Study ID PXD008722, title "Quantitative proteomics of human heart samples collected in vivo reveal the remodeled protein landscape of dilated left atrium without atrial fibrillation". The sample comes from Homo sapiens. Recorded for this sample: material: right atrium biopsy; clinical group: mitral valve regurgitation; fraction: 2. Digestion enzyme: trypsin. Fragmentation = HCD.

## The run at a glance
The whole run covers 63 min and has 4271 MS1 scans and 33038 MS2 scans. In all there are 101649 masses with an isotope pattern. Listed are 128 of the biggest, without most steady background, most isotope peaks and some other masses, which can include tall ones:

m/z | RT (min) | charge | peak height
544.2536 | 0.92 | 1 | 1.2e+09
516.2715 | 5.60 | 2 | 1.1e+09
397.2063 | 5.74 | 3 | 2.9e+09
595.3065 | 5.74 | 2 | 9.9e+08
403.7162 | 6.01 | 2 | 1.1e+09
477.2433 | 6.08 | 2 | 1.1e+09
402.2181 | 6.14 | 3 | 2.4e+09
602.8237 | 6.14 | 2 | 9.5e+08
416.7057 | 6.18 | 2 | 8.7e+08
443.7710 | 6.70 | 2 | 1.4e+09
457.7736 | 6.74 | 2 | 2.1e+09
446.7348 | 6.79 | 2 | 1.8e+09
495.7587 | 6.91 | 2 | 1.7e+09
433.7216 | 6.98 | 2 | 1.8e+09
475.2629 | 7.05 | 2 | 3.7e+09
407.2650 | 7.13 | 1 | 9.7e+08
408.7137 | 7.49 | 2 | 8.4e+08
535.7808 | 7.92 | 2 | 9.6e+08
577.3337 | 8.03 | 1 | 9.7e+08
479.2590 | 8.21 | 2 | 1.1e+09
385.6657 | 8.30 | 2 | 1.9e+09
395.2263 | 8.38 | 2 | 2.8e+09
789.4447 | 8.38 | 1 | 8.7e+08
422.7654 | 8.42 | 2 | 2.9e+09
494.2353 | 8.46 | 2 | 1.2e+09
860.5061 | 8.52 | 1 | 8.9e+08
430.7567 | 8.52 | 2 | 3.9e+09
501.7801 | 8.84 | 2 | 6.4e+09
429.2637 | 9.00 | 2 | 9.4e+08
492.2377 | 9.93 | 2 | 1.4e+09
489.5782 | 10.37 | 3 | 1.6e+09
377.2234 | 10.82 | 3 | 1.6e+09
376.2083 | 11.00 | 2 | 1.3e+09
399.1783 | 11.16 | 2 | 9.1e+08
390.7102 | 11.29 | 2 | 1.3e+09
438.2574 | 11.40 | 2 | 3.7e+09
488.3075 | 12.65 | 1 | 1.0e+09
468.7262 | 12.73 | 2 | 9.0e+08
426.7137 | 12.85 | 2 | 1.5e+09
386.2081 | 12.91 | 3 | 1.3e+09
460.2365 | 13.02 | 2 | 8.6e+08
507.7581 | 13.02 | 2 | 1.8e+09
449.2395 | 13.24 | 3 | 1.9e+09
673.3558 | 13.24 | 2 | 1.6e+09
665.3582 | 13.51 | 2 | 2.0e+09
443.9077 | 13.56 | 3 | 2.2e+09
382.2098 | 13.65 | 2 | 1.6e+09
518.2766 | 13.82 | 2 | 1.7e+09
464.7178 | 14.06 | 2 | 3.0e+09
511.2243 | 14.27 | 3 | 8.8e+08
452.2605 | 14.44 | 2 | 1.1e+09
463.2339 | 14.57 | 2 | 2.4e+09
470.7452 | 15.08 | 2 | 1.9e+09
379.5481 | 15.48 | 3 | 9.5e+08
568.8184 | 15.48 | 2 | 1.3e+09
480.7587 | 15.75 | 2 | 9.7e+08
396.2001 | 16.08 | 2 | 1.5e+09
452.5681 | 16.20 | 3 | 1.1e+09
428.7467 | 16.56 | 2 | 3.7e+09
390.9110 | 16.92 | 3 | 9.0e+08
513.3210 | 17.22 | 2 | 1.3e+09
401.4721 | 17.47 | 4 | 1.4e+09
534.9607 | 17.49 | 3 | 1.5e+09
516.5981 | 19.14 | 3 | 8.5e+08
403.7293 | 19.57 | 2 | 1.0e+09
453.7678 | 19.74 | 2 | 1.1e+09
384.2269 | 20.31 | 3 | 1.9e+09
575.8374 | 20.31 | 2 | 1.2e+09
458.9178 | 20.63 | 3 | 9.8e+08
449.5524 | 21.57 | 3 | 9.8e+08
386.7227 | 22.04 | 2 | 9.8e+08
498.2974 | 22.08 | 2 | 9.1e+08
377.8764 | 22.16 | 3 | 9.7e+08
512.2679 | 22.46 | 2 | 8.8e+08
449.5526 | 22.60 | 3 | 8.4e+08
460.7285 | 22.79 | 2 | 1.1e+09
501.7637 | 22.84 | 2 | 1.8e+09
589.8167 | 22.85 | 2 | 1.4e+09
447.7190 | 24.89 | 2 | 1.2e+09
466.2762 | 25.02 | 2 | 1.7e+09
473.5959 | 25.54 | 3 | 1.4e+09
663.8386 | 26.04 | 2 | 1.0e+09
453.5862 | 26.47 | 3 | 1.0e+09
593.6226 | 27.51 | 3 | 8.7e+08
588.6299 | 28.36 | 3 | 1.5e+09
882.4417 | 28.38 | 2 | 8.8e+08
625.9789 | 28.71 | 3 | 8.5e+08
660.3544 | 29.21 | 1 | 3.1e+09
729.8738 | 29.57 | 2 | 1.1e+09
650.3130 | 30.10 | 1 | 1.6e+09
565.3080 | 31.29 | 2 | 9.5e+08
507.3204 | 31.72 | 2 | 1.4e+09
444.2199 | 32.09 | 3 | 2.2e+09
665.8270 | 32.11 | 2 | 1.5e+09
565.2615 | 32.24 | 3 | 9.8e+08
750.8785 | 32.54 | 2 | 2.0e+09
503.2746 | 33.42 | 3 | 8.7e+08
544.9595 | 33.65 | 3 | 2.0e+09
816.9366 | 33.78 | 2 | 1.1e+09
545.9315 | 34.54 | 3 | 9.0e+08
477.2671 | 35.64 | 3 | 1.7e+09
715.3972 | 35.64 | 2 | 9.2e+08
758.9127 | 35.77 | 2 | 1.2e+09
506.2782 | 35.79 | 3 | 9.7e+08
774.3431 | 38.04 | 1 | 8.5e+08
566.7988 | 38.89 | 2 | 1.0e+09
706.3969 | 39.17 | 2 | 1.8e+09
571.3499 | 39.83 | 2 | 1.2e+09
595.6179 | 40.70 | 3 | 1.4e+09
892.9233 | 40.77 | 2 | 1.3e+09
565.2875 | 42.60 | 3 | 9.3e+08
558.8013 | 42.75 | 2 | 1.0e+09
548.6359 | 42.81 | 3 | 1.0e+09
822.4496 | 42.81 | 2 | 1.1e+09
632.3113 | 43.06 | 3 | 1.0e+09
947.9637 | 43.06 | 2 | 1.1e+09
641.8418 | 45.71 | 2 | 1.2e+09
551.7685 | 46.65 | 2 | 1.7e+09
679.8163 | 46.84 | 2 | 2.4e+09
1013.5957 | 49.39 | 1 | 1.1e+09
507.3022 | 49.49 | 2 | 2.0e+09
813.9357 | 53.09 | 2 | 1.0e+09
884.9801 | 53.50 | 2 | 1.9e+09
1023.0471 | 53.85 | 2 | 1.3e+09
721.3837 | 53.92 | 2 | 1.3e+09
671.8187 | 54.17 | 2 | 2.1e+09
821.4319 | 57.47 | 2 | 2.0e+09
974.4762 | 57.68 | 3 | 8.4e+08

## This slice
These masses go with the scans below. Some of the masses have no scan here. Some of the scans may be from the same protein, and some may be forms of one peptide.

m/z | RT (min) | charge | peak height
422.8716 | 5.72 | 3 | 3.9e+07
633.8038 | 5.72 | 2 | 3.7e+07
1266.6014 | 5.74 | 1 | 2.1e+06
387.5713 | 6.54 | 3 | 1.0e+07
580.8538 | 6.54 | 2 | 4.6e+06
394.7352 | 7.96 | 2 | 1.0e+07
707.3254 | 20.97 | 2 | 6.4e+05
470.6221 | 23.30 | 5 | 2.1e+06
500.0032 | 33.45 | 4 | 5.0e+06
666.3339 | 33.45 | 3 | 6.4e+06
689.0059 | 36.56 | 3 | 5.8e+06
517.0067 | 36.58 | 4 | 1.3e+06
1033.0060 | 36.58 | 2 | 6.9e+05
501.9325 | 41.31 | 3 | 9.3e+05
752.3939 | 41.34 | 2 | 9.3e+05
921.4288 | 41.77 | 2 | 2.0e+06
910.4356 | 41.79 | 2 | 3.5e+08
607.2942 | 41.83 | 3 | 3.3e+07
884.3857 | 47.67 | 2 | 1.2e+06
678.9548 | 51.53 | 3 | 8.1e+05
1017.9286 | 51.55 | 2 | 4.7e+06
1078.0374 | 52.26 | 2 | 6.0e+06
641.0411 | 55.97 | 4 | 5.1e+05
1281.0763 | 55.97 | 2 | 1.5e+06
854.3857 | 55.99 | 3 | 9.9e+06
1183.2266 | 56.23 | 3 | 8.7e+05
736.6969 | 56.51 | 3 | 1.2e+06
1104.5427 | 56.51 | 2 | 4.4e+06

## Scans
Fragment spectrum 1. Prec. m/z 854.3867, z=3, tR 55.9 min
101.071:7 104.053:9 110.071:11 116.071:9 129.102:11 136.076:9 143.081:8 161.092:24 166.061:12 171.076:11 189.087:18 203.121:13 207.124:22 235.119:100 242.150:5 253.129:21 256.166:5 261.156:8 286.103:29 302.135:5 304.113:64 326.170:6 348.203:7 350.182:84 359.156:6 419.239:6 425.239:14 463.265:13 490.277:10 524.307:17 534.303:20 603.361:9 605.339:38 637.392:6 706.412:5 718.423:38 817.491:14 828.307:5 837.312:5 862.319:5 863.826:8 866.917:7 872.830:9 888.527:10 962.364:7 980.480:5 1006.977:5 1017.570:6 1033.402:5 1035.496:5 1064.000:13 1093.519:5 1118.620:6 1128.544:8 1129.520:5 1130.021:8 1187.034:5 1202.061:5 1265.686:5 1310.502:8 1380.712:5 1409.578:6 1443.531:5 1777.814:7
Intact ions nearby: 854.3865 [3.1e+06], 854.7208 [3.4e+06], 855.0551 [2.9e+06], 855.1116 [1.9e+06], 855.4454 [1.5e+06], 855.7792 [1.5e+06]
Explained peaks: 116.071: y1 +P | 253.129: y2 +H | 350.182: y3 +P | 463.265: y4 +L | 534.303: y5 +A | 605.339: y6 +A | 718.423: y7 +I | 817.491: y8 +V | 888.527: y9 +A | 1017.570: y10 +E | 1118.620: y11 +T | 1265.686: y12 +F | 1380.712: y13 +D | 1006.977: y18(2+) | 1035.496: y19(2+) +G | 1064.000: y20(2+) +G | 1129.520: y21(2+) +M | 1187.034: y22(2+) +D | 189.087: b2 +TS | 304.113: b3 +D | 1443.531: b13 | 837.312: b15(2+) +TE | 872.830: b16(2+) +A | 235.119: y2-H2O | 171.076: b2-H2O | 286.103: b3-H2O | 828.307: b15-H2O(2+) | 863.826: b16-H2O(2+) | 161.092: a2 | 143.081: internal-AA | 256.166: internal-IAA | 302.135: internal-TEA | 348.203: internal-LPH | 419.239: internal-ALPH | 104.053: imm. M | 110.071: imm. H | 136.076: imm. Y | 1130.021: y21(2+) iso1
Best match: TSDMGGYATC(+57.02)HDFTEAVIAALPHP [0.99]
Source protein: Isoform A of Isocitrate dehydrogenase [NAD] subunit beta, mitochondrial (IDH3B, O43837-2)

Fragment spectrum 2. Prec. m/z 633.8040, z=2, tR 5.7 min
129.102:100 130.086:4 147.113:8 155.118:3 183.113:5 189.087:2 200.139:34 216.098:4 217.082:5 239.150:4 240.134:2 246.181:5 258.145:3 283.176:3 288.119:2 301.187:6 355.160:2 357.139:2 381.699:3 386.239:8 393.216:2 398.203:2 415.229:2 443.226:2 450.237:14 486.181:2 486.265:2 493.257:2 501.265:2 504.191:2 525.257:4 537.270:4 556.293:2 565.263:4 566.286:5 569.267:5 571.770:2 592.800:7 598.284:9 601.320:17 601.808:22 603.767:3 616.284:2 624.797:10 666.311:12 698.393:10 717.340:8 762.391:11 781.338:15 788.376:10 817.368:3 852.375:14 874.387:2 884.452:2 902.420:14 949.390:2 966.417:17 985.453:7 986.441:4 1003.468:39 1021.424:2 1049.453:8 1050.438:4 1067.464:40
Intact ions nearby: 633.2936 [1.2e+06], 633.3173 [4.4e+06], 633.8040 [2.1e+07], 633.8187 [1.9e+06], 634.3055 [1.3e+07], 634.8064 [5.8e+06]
Explained peaks: 147.113: y1 +K | 246.181: y2 +V | 393.216: y3 +M(+15.99) | 450.237: y4 +G | 565.263: y5 +D | 666.311: y6 +T | 781.338: y7 +D | 852.375: y8 +A | 966.417: y9 +N | 1067.464: y10 +T | 598.284: y11(2+) +K | 200.139: b2 +AK | 301.187: b3 +T | 415.229: b4 +N | 486.265: b5 +A | 817.368: b8 +DTD | 874.387: b9 +G | 1021.424: b10 +M(+15.99) | 129.102: y1-H2O | 130.086: y1-NH3 | 386.239: y4-CH4SO | 501.265: y5-CH4SO | 717.340: y7-CH4SO | 788.376: y8-CH4SO | 902.420: y9-CH4SO | 949.390: y9-NH3 | 1003.468: y10-CH4SO | 1049.453: y10-H2O | 1050.438: y10-NH3 | 566.286: y11-CH4SO(2+) | 183.113: b2-NH3 | 283.176: b3-H2O | 398.203: b4-NH3 | 624.797: precursor-H2O(2+) | 189.087: internal-DT-CO | 216.098: internal-TN | 217.082: internal-DT | 288.119: internal-ADT
Best match: AKTNADTDGM(+15.99)VK [0.99]
Source protein: Dihydrolipoyl dehydrogenase, mitochondrial (DLD, P09622)

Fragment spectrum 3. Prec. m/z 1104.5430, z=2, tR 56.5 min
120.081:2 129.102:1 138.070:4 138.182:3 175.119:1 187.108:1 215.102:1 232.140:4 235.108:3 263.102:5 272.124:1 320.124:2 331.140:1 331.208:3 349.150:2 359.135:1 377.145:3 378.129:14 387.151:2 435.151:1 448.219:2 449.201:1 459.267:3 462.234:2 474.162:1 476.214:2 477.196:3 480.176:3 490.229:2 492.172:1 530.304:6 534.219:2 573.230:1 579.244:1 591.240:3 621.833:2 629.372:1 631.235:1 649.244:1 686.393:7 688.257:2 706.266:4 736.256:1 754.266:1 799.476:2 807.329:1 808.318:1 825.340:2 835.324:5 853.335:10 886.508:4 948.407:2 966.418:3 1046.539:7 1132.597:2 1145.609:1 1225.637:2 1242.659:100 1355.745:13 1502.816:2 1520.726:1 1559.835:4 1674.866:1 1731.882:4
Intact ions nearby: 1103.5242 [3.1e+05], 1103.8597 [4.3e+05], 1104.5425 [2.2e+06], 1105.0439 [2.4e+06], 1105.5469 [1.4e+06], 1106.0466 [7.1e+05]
Explained peaks: 175.119: y1 +R | 232.140: y2 +G | 331.208: y3 +V | 459.267: y4 +Q | 530.304: y5 +A | 629.372: y6 +V | 686.393: y7 +G | 799.476: y8 +L | 886.508: y9 +S | 1046.539: y10 +C(+57.02) | 1145.609: y11 +V | 1242.659: y12 +P | 621.833: y12(2+) | 1355.745: y13 +I | 1502.816: y14 +F | 1559.835: y15 +G | 1674.866: y16 +D | 1731.882: y17 +G | 263.102: b2 +DF | 378.129: b3 +D | 477.196: b4 +V | 534.219: b5 +G | 649.244: b6 +D | 706.266: b7 +G | 853.335: b8 +F | 966.418: b9 +I | 1225.637: y12-NH3 | 631.235: b6-H2O | 688.257: b7-H2O | 835.324: b8-H2O | 948.407: b9-H2O | 235.108: a2 | 449.201: a4 | 825.340: a8 | 187.108: internal-DV-CO | 215.102: internal-DV | 272.124: internal-DVG | 320.124: internal-DGF | 377.145: internal-GDGF | 387.151: internal-DVGD | 120.081: imm. F
Best match: DFDVGDGFIPVC(+57.02)SLGVAQVGR [0.99]
Source protein: Ryanodine receptor 2 (RYR2, Q92736)

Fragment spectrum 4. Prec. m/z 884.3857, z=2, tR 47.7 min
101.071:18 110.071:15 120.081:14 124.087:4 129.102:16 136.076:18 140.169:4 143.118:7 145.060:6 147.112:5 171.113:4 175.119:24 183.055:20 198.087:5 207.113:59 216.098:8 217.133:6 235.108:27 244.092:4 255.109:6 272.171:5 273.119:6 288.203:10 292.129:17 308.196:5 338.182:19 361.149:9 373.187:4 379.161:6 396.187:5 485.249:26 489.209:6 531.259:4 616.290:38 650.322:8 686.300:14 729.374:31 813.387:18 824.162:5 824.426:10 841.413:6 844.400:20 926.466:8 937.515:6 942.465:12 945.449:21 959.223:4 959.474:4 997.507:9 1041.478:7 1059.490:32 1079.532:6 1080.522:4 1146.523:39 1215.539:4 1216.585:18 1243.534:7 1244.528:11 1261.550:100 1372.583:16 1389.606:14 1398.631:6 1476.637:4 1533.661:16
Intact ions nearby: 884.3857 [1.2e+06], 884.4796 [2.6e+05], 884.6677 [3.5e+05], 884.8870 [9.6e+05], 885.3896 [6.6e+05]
Explained peaks: 175.119: y1 +R | 338.182: y2 +Y | 485.249: y3 +F | 616.290: y4 +M | 729.374: y5 +I | 844.400: y6 +D | 945.449: y7 +T | 1059.490: y8 +N | 1146.523: y9 +S | 1261.550: y10 +N(+0.98) | 1389.606: y11 +Q | 1476.637: y12 +S | 1533.661: y13 +G | 235.108: b2 +SF | 292.129: b3 +G | 379.161: b4 +S | 1041.478: y8-H2O | 1243.534: y10-H2O | 1244.528: y10-NH3 | 1372.583: y11-NH3 | 686.300: y11-H2O(2+) | 361.149: b4-H2O | 489.209: b5-H2O | 207.113: a2 | 145.060: internal-GS | 198.087: internal-SQ-H2O | 216.098: internal-SQ | 244.092: internal-QN(+0.98) | 255.109: internal-GSQ-H2O | 273.119: internal-GSQ | 101.071: imm. Q | 120.081: imm. F | 136.076: imm. Y
Best match: SFGSQN(+0.98)SNTDIMFYR [0.99]
Source protein: Ryanodine receptor 2 (RYR2, Q92736)

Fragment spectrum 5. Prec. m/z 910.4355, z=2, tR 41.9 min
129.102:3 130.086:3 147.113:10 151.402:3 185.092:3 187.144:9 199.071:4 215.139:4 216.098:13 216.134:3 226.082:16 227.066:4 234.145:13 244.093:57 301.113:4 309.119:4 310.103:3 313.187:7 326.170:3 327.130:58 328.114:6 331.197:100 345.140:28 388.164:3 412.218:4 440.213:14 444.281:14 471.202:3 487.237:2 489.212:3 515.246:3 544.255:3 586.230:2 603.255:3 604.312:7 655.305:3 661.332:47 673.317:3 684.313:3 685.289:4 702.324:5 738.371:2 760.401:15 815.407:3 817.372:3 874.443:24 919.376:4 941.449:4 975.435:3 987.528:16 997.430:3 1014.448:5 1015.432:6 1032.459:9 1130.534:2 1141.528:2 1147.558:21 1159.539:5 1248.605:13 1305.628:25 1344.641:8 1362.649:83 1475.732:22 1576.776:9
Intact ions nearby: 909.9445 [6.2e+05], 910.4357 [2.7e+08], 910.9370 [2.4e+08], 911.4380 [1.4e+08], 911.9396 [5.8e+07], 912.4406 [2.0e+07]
Explained peaks: 147.113: y1 +K | 234.145: y2 +S | 331.197: y3 +P | 444.281: y4 +I | 604.312: y5 +C(+57.02) | 661.332: y6 +G | 760.401: y7 +V | 874.443: y8 +N | 987.528: y9 +L | 1147.558: y10 +C(+57.02) | 1248.605: y11 +T | 1305.628: y12 +G | 1362.649: y13 +G | 1475.732: y14 +L | 738.371: y14(2+) | 1576.776: y15 +T | 244.093: b2 +NE | 345.140: b3 +T | 515.246: b5 +LG | 673.317: b7 +GT | 1159.539: b11 | 129.102: y1-H2O | 130.086: y1-NH3 | 216.134: y2-H2O | 313.187: y3-H2O | 1130.534: y10-NH3 | 1344.641: y13-H2O | 226.082: b2-H2O | 227.066: b2-NH3 | 327.130: b3-H2O | 328.114: b3-NH3 | 440.213: b4-H2O | 655.305: b7-H2O | 1141.528: b11-H2O | 216.098: a2 | 185.092: internal-PS | 187.144: internal-TL-CO | 215.139: internal-TL | 388.164: internal-C(+57.02)LN | 487.237: internal-C(+57.02)LNV | 489.212: internal-TC(+57.02)LN
Best match: NETLGGTC(+57.02)LNVGC(+57.02)IPSK [0.99]
Source protein: Dihydrolipoyl dehydrogenase, mitochondrial (DLD, P09622)

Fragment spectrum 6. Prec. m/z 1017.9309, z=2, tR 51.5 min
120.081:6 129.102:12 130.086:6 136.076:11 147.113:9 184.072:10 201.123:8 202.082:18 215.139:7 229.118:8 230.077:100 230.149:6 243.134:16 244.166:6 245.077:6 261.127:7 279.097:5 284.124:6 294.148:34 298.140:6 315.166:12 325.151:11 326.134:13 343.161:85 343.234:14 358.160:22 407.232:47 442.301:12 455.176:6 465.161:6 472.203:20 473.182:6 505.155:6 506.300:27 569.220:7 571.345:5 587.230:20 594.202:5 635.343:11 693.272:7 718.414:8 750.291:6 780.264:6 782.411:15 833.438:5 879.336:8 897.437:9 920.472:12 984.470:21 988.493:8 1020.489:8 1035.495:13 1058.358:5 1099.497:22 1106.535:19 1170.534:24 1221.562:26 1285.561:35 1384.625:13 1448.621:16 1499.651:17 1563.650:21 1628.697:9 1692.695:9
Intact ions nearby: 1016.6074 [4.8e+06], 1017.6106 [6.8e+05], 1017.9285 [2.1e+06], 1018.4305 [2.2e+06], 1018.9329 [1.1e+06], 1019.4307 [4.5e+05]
Explained peaks: 147.113: y1 +K | 294.148: y2 +M(+15.99) | 407.232: y3 +L | 506.300: y4 +V | 635.343: y5 +E | 782.411: y6 +F | 897.437: y7 +D | 984.470: y8 +S | 1099.497: y9 +D | 1170.534: y10 +A | 1285.561: y11 +D | 1448.621: y12 +Y | 1563.650: y13 +D | 1692.695: y14 +E | 230.077: b2 +ND | 343.161: b3 +L | 472.203: b4 +E | 587.230: b5 +D | 750.291: b6 +Y | 129.102: y1-H2O | 130.086: y1-NH3 | 230.149: y2-CH4SO | 343.234: y3-CH4SO | 442.301: y4-CH4SO | 571.345: y5-CH4SO | 718.414: y6-CH4SO | 833.438: y7-CH4SO | 920.472: y8-CH4SO | 1035.495: y9-CH4SO | 1106.535: y10-CH4SO | 1221.562: y11-CH4SO | 1384.625: y12-CH4SO | 1499.651: y13-CH4SO | 1628.697: y14-CH4SO | 325.151: b3-H2O | 326.134: b3-NH3 | 455.176: b4-NH3 | 569.220: b5-H2O | 202.082: a2 | 315.166: a3 | 201.123: internal-DL-CO | 215.139: internal-LE-CO | 229.118: internal-DL | 243.134: internal-LE | 245.077: internal-ED | 261.127: internal-LM(+15.99) | 279.097: internal-DY | 358.160: internal-DLE | 465.161: internal-DYDA | 120.081: imm. F | 136.076: imm. Y
Best match: NDLEDYDADSDFEVLM(+15.99)K [0.99]
Source protein: Ryanodine receptor 2 (RYR2, Q92736)

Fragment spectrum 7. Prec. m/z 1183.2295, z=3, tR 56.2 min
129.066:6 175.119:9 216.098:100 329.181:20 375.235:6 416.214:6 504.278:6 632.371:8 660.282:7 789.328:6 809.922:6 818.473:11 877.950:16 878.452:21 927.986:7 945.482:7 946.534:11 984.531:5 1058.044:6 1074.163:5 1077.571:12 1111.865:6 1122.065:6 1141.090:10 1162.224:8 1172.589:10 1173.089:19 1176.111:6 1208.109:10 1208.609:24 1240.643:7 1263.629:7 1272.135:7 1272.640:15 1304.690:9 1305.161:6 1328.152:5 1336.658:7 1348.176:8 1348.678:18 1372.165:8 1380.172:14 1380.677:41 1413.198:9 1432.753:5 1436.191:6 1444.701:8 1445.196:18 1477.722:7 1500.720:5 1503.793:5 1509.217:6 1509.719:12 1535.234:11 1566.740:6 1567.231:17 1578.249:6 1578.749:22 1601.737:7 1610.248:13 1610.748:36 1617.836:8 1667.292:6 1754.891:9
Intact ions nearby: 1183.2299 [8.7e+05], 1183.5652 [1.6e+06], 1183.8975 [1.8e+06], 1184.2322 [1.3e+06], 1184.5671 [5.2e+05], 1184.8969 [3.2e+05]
Explained peaks: 175.119: y1 +R | 375.235: y3 +TV | 504.278: y4 +E | 632.371: y5 +K | 818.473: y7 +SV | 946.534: y8 +Q | 1077.571: y9 +M | 1304.690: y11 +NL | 1432.753: y12 +Q | 1503.793: y13 +A | 1617.836: y14 +N | 1754.891: y15 +H | 877.950: y15(2+) | 1122.065: y19(2+) | 1172.589: y20(2+) +T | 1208.109: y21(2+) +A | 1272.135: y22(2+) +Q | 1336.658: y23(2+) +E | 1380.172: y24(2+) +S | 1444.701: y25(2+) +E | 1509.217: y26(2+) +E | 1566.740: y27(2+) +D | 1610.248: y28(2+) +S | 216.098: b2 +TN | 329.181: b3 +I | 416.214: b4 +S | 660.282: b6 +DE | 789.328: b7 +E | 1176.111: y21-CH4SO(2+) | 1263.629: y22-NH3(2+) | 1328.152: y23-NH3(2+) | 1348.176: y24-CH4SO(2+) | 1436.191: y25-NH3(2+) | 1578.249: y28-CH4SO(2+) | 1601.737: y28-NH3(2+) | 878.452: y15(2+) iso1 | 1173.089: y20(2+) iso1 | 1208.609: y21(2+) iso1 | 1272.640: y22(2+) iso1 | 1348.678: y24-CH4SO(2+) iso1 | 1380.677: y24(2+) iso1 | 1445.196: y25(2+) iso1 | 1509.719: y26(2+) iso1 | 1567.231: y27(2+) iso1 | 1578.749: y28-CH4SO(2+) iso1 | 1610.748: y28(2+) iso1
Best match: TNISDEESEQATEM(+15.99)LVHNAQNLMQSVKETVR [0.99]
Source protein: Vinculin (VCL, P18206)

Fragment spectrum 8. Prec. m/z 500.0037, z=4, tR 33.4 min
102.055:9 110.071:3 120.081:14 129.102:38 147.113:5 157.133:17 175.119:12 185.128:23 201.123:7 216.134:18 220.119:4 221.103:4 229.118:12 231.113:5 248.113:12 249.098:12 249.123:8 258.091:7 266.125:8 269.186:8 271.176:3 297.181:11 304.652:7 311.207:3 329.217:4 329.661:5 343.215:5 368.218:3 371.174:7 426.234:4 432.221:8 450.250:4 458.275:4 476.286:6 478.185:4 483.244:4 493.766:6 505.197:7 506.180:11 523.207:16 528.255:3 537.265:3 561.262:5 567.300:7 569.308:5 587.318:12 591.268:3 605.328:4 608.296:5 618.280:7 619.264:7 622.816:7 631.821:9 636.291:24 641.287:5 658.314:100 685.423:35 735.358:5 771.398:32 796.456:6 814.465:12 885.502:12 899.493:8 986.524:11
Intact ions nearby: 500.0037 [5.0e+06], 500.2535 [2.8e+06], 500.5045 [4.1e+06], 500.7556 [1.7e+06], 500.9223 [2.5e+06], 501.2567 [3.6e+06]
Explained peaks: 175.119: y1 +R | 432.221: y3 +QE | 561.262: y4 +E | 658.314: y5 +P | 329.661: y5(2+) | 771.398: y6 +L | 899.493: y7 +K | 450.250: y7(2+) | 986.524: y8 +S | 493.766: y8(2+) | 567.300: y9(2+) +F | 631.821: y10(2+) +E | 266.125: b2 +QH | 523.207: b4 +PC(+57.02) | 636.291: b5 +L | 735.358: b6 +V | 608.296: b15(3+) | 641.287: y5-NH3 | 622.816: y10-H2O(2+) | 248.113: b2-H2O | 249.098: b2-NH3 | 505.197: b4-H2O | 506.180: b4-NH3 | 618.280: b5-H2O | 619.264: b5-NH3 | 201.123: internal-VE-CO | 216.134: internal-SK | 229.118: internal-VE | 258.091: internal-PC(+57.02) | 311.207: internal-SKL-H2O | 329.217: internal-SKL | 371.174: internal-PC(+57.02)L | 476.286: internal-FSKL | 102.055: imm. E | 110.071: imm. H | 120.081: imm. F
Best match: QHPC(+57.02)LVEFSKLPEQER [0.99]
Source protein: Ryanodine receptor 2 (RYR2, Q92736)

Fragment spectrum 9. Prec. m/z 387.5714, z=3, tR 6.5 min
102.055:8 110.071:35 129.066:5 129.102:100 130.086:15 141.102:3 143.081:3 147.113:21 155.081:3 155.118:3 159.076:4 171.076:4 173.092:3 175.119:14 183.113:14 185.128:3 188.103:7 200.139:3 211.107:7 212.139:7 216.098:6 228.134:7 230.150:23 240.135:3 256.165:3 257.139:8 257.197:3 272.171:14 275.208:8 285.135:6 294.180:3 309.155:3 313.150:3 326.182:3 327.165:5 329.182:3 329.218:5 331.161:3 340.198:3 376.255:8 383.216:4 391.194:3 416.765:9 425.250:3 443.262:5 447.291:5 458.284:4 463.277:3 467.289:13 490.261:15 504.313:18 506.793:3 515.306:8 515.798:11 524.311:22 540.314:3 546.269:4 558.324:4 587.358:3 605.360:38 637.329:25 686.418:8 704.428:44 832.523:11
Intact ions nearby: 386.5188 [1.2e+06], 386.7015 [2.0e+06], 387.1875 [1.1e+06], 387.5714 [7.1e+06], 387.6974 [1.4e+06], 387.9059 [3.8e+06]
Explained peaks: 147.113: y1 +K | 275.208: y2 +K | 376.255: y3 +T | 447.291: y4 +A | 504.313: y5 +G | 605.360: y6 +T | 704.428: y7 +V | 832.523: y8 +K | 416.765: y8(2+) | 467.289: y9(2+) +T | 524.311: y10(2+) +N | 228.134: b2 +LN | 329.182: b3 +T | 129.102: y1-H2O | 130.086: y1-NH3 | 257.197: y2-H2O | 294.180: y6-H2O(2+) | 686.418: y7-H2O | 458.284: y9-H2O(2+) | 515.306: y10-H2O(2+) | 515.798: y10-NH3(2+) | 211.107: b2-NH3 | 200.139: a2 | 129.066: internal-GA | 155.081: internal-AT-H2O | 159.076: internal-TG | 173.092: internal-AT | 188.103: internal-NT-CO | 212.139: internal-TK-H2O | 216.098: internal-NT | 230.150: internal-TK | 329.218: internal-TKV | 331.161: internal-TGAT | 443.262: internal-NTKV
Best match: LNTKVTGATKK [0.99]
Source protein: Dihydrolipoyl dehydrogenase, mitochondrial (DLD, P09622)

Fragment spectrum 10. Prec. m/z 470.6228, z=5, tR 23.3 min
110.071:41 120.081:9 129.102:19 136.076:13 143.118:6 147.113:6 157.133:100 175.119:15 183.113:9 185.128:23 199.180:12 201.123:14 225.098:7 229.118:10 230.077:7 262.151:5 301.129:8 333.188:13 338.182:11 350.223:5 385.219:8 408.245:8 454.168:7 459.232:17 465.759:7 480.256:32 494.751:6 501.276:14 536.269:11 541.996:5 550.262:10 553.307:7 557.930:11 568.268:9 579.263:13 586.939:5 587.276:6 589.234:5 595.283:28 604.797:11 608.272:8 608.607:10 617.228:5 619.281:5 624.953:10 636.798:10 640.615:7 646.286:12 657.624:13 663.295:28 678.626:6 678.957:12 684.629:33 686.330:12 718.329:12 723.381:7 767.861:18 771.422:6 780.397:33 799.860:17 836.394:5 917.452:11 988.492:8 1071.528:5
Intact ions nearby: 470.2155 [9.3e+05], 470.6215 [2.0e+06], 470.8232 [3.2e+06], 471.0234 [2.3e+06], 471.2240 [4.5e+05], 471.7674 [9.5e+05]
Explained peaks: 175.119: y1 +R | 262.151: y2 +S | 333.188: y3 +A | 480.256: y4 +F | 595.283: y5 +D | 723.381: y6 +K | 780.397: y7 +G | 917.452: y8 +H | 459.232: y8(2+) | 988.492: y9 +A | 494.751: y9(2+) | 568.268: y10(2+) +M(+15.99) | 636.798: y11(2+) +H | 718.329: y12(2+) +Y | 799.860: y13(2+) +Y | 579.263: y14(3+) +H | 608.272: y15(3+) +S | 646.286: y16(3+) +N | 684.629: y17(3+) +N(+0.98) | 185.128: b2 +AL | 1071.528: y10-CH4SO | 536.269: y10-CH4SO(2+) | 604.797: y11-CH4SO(2+) | 686.330: y12-CH4SO(2+) | 767.861: y13-CH4SO(2+) | 157.133: a2 | 201.123: internal-LN(+0.98)-CO | 225.098: internal-SH | 229.118: internal-LN(+0.98) | 230.077: internal-N(+0.98)N | 301.129: internal-HY | 454.168: internal-N(+0.98)NSH | 110.071: imm. H | 120.081: imm. F | 136.076: imm. Y | 608.607: y15(3+) iso1
Best match: ALLN(+0.98)NSHYYHM(+15.99)AHGKDFASR [0.45]; alternatively ALLNN(+0.98)SHYYHM(+15.99)AHGKDFASR [0.45]
Source protein: Dihydrolipoyl dehydrogenase, mitochondrial (DLD, P09622)

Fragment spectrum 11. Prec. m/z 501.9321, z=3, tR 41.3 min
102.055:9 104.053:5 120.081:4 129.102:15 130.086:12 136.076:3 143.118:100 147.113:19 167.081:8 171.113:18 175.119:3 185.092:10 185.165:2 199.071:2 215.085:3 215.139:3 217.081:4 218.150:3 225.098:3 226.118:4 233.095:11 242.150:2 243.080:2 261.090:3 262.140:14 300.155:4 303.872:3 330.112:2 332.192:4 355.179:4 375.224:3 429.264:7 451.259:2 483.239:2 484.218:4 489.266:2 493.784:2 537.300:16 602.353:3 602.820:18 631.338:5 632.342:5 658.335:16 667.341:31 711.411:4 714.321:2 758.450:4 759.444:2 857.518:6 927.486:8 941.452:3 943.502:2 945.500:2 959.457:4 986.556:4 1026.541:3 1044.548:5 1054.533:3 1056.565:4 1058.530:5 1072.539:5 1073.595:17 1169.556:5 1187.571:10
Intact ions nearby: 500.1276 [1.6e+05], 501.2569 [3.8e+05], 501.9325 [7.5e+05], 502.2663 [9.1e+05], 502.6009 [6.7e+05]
Explained peaks: 147.113: y1 +K | 262.140: y2 +D | 375.224: y3 +L | 489.266: y4 +N | 602.353: y5 +L | 758.450: y6 +R | 857.518: y7 +V | 429.264: y7(2+) | 986.556: y8 +E | 493.784: y8(2+) | 1073.595: y9 +S | 537.300: y9(2+) | 602.820: y10(2+) +M | 667.341: y11(2+) +E | 171.113: b2 +GI | 300.155: b3 +E | 129.102: y1-H2O | 130.086: y1-NH3 | 1056.565: y9-NH3 | 658.335: y11-H2O(2+) | 143.118: a2 | 199.071: internal-SE-H2O | 217.081: internal-SE | 233.095: internal-EM-CO | 243.080: internal-EM-H2O | 261.090: internal-EM | 102.055: imm. E | 104.053: imm. M
Best match: GIEMSEVRLNLDK [0.99]
Source protein: Dihydrolipoyl dehydrogenase, mitochondrial (DLD, P09622)

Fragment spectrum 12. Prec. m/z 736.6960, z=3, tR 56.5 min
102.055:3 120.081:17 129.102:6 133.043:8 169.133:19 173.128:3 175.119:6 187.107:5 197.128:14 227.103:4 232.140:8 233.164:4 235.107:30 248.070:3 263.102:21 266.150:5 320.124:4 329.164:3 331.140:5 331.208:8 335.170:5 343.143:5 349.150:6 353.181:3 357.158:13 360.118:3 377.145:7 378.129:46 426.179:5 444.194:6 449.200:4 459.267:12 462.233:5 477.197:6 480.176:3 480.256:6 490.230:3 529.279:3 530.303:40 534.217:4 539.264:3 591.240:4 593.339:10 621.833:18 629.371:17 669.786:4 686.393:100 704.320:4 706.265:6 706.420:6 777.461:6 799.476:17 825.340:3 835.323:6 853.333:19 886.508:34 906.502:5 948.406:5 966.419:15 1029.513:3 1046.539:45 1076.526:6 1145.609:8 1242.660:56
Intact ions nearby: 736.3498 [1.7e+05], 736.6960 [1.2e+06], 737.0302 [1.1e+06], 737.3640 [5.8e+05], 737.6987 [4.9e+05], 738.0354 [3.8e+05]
Same neutral mass as scan 3, in a different charge state and at about the same time. The peaks in common include that scan's y6, y7, y8, y9, y10, y11, y12 and y12(2+).
Explained peaks: 175.119: y1 +R | 232.140: y2 +G | 331.208: y3 +V | 459.267: y4 +Q | 530.303: y5 +A | 629.371: y6 +V | 686.393: y7 +G | 799.476: y8 +L | 886.508: y9 +S | 1046.539: y10 +C(+57.02) | 1145.609: y11 +V | 1242.660: y12 +P | 621.833: y12(2+) | 263.102: b2 +DF | 378.129: b3 +D | 477.197: b4 +V | 534.217: b5 +G | 706.265: b7 +DG | 853.333: b8 +F | 966.419: b9 +I | 1029.513: y10-NH3 | 360.118: b3-H2O | 835.323: b8-H2O | 948.406: b9-H2O | 235.107: a2 | 449.200: a4 | 825.340: a8 | 169.133: internal-PV-CO | 197.128: internal-PV | 248.070: internal-C(+57.02)S | 320.124: internal-DGF | 357.158: internal-PVC(+57.02) | 377.145: internal-GDGF | 120.081: imm. F | 133.043: imm. C(cam)
Best match: DFDVGDGFIPVC(+57.02)SLGVAQVGR [0.99]
Source protein: Ryanodine receptor 2 (RYR2, Q92736)

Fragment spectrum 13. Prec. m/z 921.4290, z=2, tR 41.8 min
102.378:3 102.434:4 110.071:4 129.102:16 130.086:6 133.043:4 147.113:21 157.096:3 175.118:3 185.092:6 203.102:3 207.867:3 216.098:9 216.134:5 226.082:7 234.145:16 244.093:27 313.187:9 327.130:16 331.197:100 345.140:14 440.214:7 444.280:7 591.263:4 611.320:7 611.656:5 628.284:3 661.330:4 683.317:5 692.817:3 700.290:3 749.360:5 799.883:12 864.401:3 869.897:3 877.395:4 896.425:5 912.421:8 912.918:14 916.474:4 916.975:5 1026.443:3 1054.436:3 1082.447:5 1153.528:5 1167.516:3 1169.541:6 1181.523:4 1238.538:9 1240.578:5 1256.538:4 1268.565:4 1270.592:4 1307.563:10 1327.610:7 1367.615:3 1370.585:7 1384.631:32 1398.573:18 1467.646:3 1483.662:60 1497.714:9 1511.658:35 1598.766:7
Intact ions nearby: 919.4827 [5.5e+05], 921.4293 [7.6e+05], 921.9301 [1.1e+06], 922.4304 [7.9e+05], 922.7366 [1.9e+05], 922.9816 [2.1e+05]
Explained peaks: none made
Best match: unassigned

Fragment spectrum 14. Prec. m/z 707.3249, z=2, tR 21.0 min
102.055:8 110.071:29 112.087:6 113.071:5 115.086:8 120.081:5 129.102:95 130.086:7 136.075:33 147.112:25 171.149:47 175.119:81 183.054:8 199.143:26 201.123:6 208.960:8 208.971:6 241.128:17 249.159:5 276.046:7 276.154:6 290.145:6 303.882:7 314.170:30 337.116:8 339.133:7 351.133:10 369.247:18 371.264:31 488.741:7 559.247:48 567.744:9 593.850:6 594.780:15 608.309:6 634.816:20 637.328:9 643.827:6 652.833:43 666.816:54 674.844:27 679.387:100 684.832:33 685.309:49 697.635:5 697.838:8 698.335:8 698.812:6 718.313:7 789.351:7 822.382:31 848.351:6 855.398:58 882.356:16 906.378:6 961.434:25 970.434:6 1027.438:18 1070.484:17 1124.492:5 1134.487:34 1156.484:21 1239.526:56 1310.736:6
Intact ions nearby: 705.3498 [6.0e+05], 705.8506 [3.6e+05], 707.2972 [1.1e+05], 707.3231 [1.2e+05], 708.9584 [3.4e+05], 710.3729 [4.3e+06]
Explained peaks: 175.119: y1 +R | 290.145: y2 +N(+0.98) | 637.328: y5 +ALY | 855.398: y7 +SM | 970.434: y8 +D | 1027.438: y9 +G | 1156.484: y10 +E | 559.247: b5 | 848.351: b8 +SMA | 961.434: b9 +L | 1124.492: b10 +Y | 1239.526: b11 +N(+0.98) | 241.128: b2-NH3 | 698.812: precursor-NH3(2+) | 102.055: imm. E | 112.087: imm. R-NH3 | 136.075: imm. Y
Best match: TREGDSMALYN(+0.98)R [0.99]
Source protein: Ryanodine receptor 2 (RYR2, Q92736)

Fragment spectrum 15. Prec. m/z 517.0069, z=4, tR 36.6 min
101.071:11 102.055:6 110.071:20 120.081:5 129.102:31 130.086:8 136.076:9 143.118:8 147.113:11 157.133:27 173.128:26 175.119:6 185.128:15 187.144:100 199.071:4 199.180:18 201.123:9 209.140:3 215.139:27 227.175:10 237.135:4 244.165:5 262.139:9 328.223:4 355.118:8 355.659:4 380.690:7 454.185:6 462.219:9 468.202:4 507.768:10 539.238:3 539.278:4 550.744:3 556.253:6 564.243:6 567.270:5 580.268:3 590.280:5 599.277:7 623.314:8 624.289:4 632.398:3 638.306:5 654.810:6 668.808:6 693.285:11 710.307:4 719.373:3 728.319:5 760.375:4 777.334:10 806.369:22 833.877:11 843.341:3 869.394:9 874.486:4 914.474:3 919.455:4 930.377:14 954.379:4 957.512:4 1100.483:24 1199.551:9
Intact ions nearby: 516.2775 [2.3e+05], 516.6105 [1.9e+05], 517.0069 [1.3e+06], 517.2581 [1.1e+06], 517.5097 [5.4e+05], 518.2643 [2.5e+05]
Explained peaks: 147.113: y1 +K | 262.139: y2 +D | 462.219: y4 +AE | 599.277: y5 +H | 728.319: y6 +E | 843.341: y7 +D | 930.377: y8 +S | 1100.483: y10 +GI | 550.744: y10(2+) | 1199.551: y11 +V | 668.808: y12(2+) +H | 777.334: y14(2+) +GC(+57.02) | 833.877: y15(2+) +L | 556.253: y15(3+) | 869.394: y16(2+) +A | 215.139: b2 +TL | 328.223: b3 +L | 129.102: y1-H2O | 130.086: y1-NH3 | 710.307: y6-H2O | 355.659: y6-H2O(2+) | 187.144: a2 | 157.133: internal-LA-CO | 173.128: internal-IS-CO | 185.128: internal-LA | 199.180: internal-LL-CO | 201.123: internal-IS | 209.140: internal-HV-CO | 227.175: internal-LL | 237.135: internal-HV | 355.118: internal-GC(+57.02)H | 454.185: internal-GC(+57.02)HV | 468.202: internal-LGC(+57.02)H | 102.055: imm. E | 110.071: imm. H
Best match: TLLALGC(+57.02)HVGISDEHAEDK [0.99]
Source protein: Ryanodine receptor 2 (RYR2, Q92736)

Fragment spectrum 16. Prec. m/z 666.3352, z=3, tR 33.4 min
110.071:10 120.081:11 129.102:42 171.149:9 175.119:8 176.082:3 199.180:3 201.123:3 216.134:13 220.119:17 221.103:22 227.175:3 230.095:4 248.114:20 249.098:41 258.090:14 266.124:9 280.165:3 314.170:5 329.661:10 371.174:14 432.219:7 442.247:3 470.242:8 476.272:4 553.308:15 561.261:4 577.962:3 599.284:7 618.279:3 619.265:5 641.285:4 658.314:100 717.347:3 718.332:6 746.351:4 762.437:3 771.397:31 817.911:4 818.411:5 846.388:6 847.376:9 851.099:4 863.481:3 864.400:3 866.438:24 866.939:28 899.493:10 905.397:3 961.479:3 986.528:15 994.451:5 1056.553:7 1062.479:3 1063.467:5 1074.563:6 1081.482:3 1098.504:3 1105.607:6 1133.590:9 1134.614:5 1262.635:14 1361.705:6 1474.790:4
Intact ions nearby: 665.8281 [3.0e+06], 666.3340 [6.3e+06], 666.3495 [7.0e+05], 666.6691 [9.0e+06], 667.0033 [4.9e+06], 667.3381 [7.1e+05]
The same neutral mass as scan 8, in a different charge state and at about the same time. The peaks in common include scan 8's y1, y3, y4, y5, y5(2+), y6, y7 and y8.
Explained peaks: 175.119: y1 +R | 432.219: y3 +QE | 561.261: y4 +E | 658.314: y5 +P | 329.661: y5(2+) | 771.397: y6 +L | 899.493: y7 +K | 986.528: y8 +S | 1133.590: y9 +F | 1262.635: y10 +E | 1361.705: y11 +V | 1474.790: y12 +L | 817.911: y13(2+) +C(+57.02) | 866.438: y14(2+) +P | 577.962: y14(3+) | 266.124: b2 +QH | 864.400: b7 | 1098.504: b9 +FS | 641.285: y5-NH3 | 248.114: b2-H2O | 249.098: b2-NH3 | 618.279: b5-H2O | 619.265: b5-NH3 | 717.347: b6-H2O | 718.332: b6-NH3 | 846.388: b7-H2O | 847.376: b7-NH3 | 994.451: b8-NH3 | 1081.482: b9-NH3 | 216.134: internal-SK | 230.095: internal-PC(+57.02)-CO | 258.090: internal-PC(+57.02) | 371.174: internal-PC(+57.02)L | 470.242: internal-PC(+57.02)LV | 599.284: internal-PC(+57.02)LVE | 746.351: internal-PC(+57.02)LVEF | 110.071: imm. H | 120.081: imm. F | 818.411: y13(2+) iso1 | 866.939: y14(2+) iso1
Best match: QHPC(+57.02)LVEFSKLPEQER [0.99]
Source protein: Ryanodine receptor 2 (RYR2, Q92736)

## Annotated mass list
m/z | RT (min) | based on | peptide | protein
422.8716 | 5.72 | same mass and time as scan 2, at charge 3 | AKTNADTDGM(+15.99)VK | DLD
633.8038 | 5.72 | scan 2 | AKTNADTDGM(+15.99)VK | DLD
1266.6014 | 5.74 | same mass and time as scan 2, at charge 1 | AKTNADTDGM(+15.99)VK | DLD
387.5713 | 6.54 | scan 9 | LNTKVTGATKK | DLD
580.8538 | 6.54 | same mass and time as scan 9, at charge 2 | LNTKVTGATKK | DLD
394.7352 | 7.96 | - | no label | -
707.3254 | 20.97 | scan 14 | TREGDSMALYN(+0.98)R | RYR2
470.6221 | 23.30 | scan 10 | ALLN(+0.98)NSHYYHM(+15.99)AHGKDFASR (site uncertain) | DLD
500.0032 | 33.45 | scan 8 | QHPC(+57.02)LVEFSKLPEQER | RYR2
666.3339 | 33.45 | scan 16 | QHPC(+57.02)LVEFSKLPEQER | RYR2
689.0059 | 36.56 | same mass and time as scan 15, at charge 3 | TLLALGC(+57.02)HVGISDEHAEDK | RYR2
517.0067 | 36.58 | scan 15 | TLLALGC(+57.02)HVGISDEHAEDK | RYR2
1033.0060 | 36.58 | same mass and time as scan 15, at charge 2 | TLLALGC(+57.02)HVGISDEHAEDK | RYR2
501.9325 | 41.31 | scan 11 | GIEMSEVRLNLDK | DLD
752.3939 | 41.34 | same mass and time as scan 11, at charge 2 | GIEMSEVRLNLDK | DLD
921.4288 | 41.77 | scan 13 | no label | -
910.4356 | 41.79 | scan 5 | NETLGGTC(+57.02)LNVGC(+57.02)IPSK | DLD
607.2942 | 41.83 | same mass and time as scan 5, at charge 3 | NETLGGTC(+57.02)LNVGC(+57.02)IPSK | DLD
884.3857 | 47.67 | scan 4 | SFGSQN(+0.98)SNTDIMFYR | RYR2
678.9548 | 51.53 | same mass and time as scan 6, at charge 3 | NDLEDYDADSDFEVLM(+15.99)K | RYR2
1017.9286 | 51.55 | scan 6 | NDLEDYDADSDFEVLM(+15.99)K | RYR2
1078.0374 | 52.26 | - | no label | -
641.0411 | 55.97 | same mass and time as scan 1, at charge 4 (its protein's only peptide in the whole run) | TSDMGGYATC(+57.02)HDFTEAVIAALPHP | IDH3B (rests on one peptide)
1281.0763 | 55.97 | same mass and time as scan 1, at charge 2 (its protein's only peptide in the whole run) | TSDMGGYATC(+57.02)HDFTEAVIAALPHP | IDH3B (rests on one peptide)
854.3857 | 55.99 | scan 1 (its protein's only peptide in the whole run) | TSDMGGYATC(+57.02)HDFTEAVIAALPHP | IDH3B (rests on one peptide)
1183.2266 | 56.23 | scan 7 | TNISDEESEQATEM(+15.99)LVHNAQNLMQSVKETVR | VCL
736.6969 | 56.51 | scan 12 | DFDVGDGFIPVC(+57.02)SLGVAQVGR | RYR2
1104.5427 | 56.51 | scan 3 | DFDVGDGFIPVC(+57.02)SLGVAQVGR | RYR2

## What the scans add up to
- Scans 2, 5, 9, 10 and 11: 5 peptides of Dihydrolipoyl dehydrogenase, mitochondrial (DLD, P09622). These scans cover residues 73-122, 274-284 and 429-440 of its 509 residues.
- Scans 3, 4, 6, 8, 12, 14, 15 and 16: 6 peptides of Ryanodine receptor 2 (RYR2, Q92736). These scans cover residues 914-929, 942-960, 1194-1214, 1289-1303, 1332-1348 and 2792-2803 of its 4967 residues.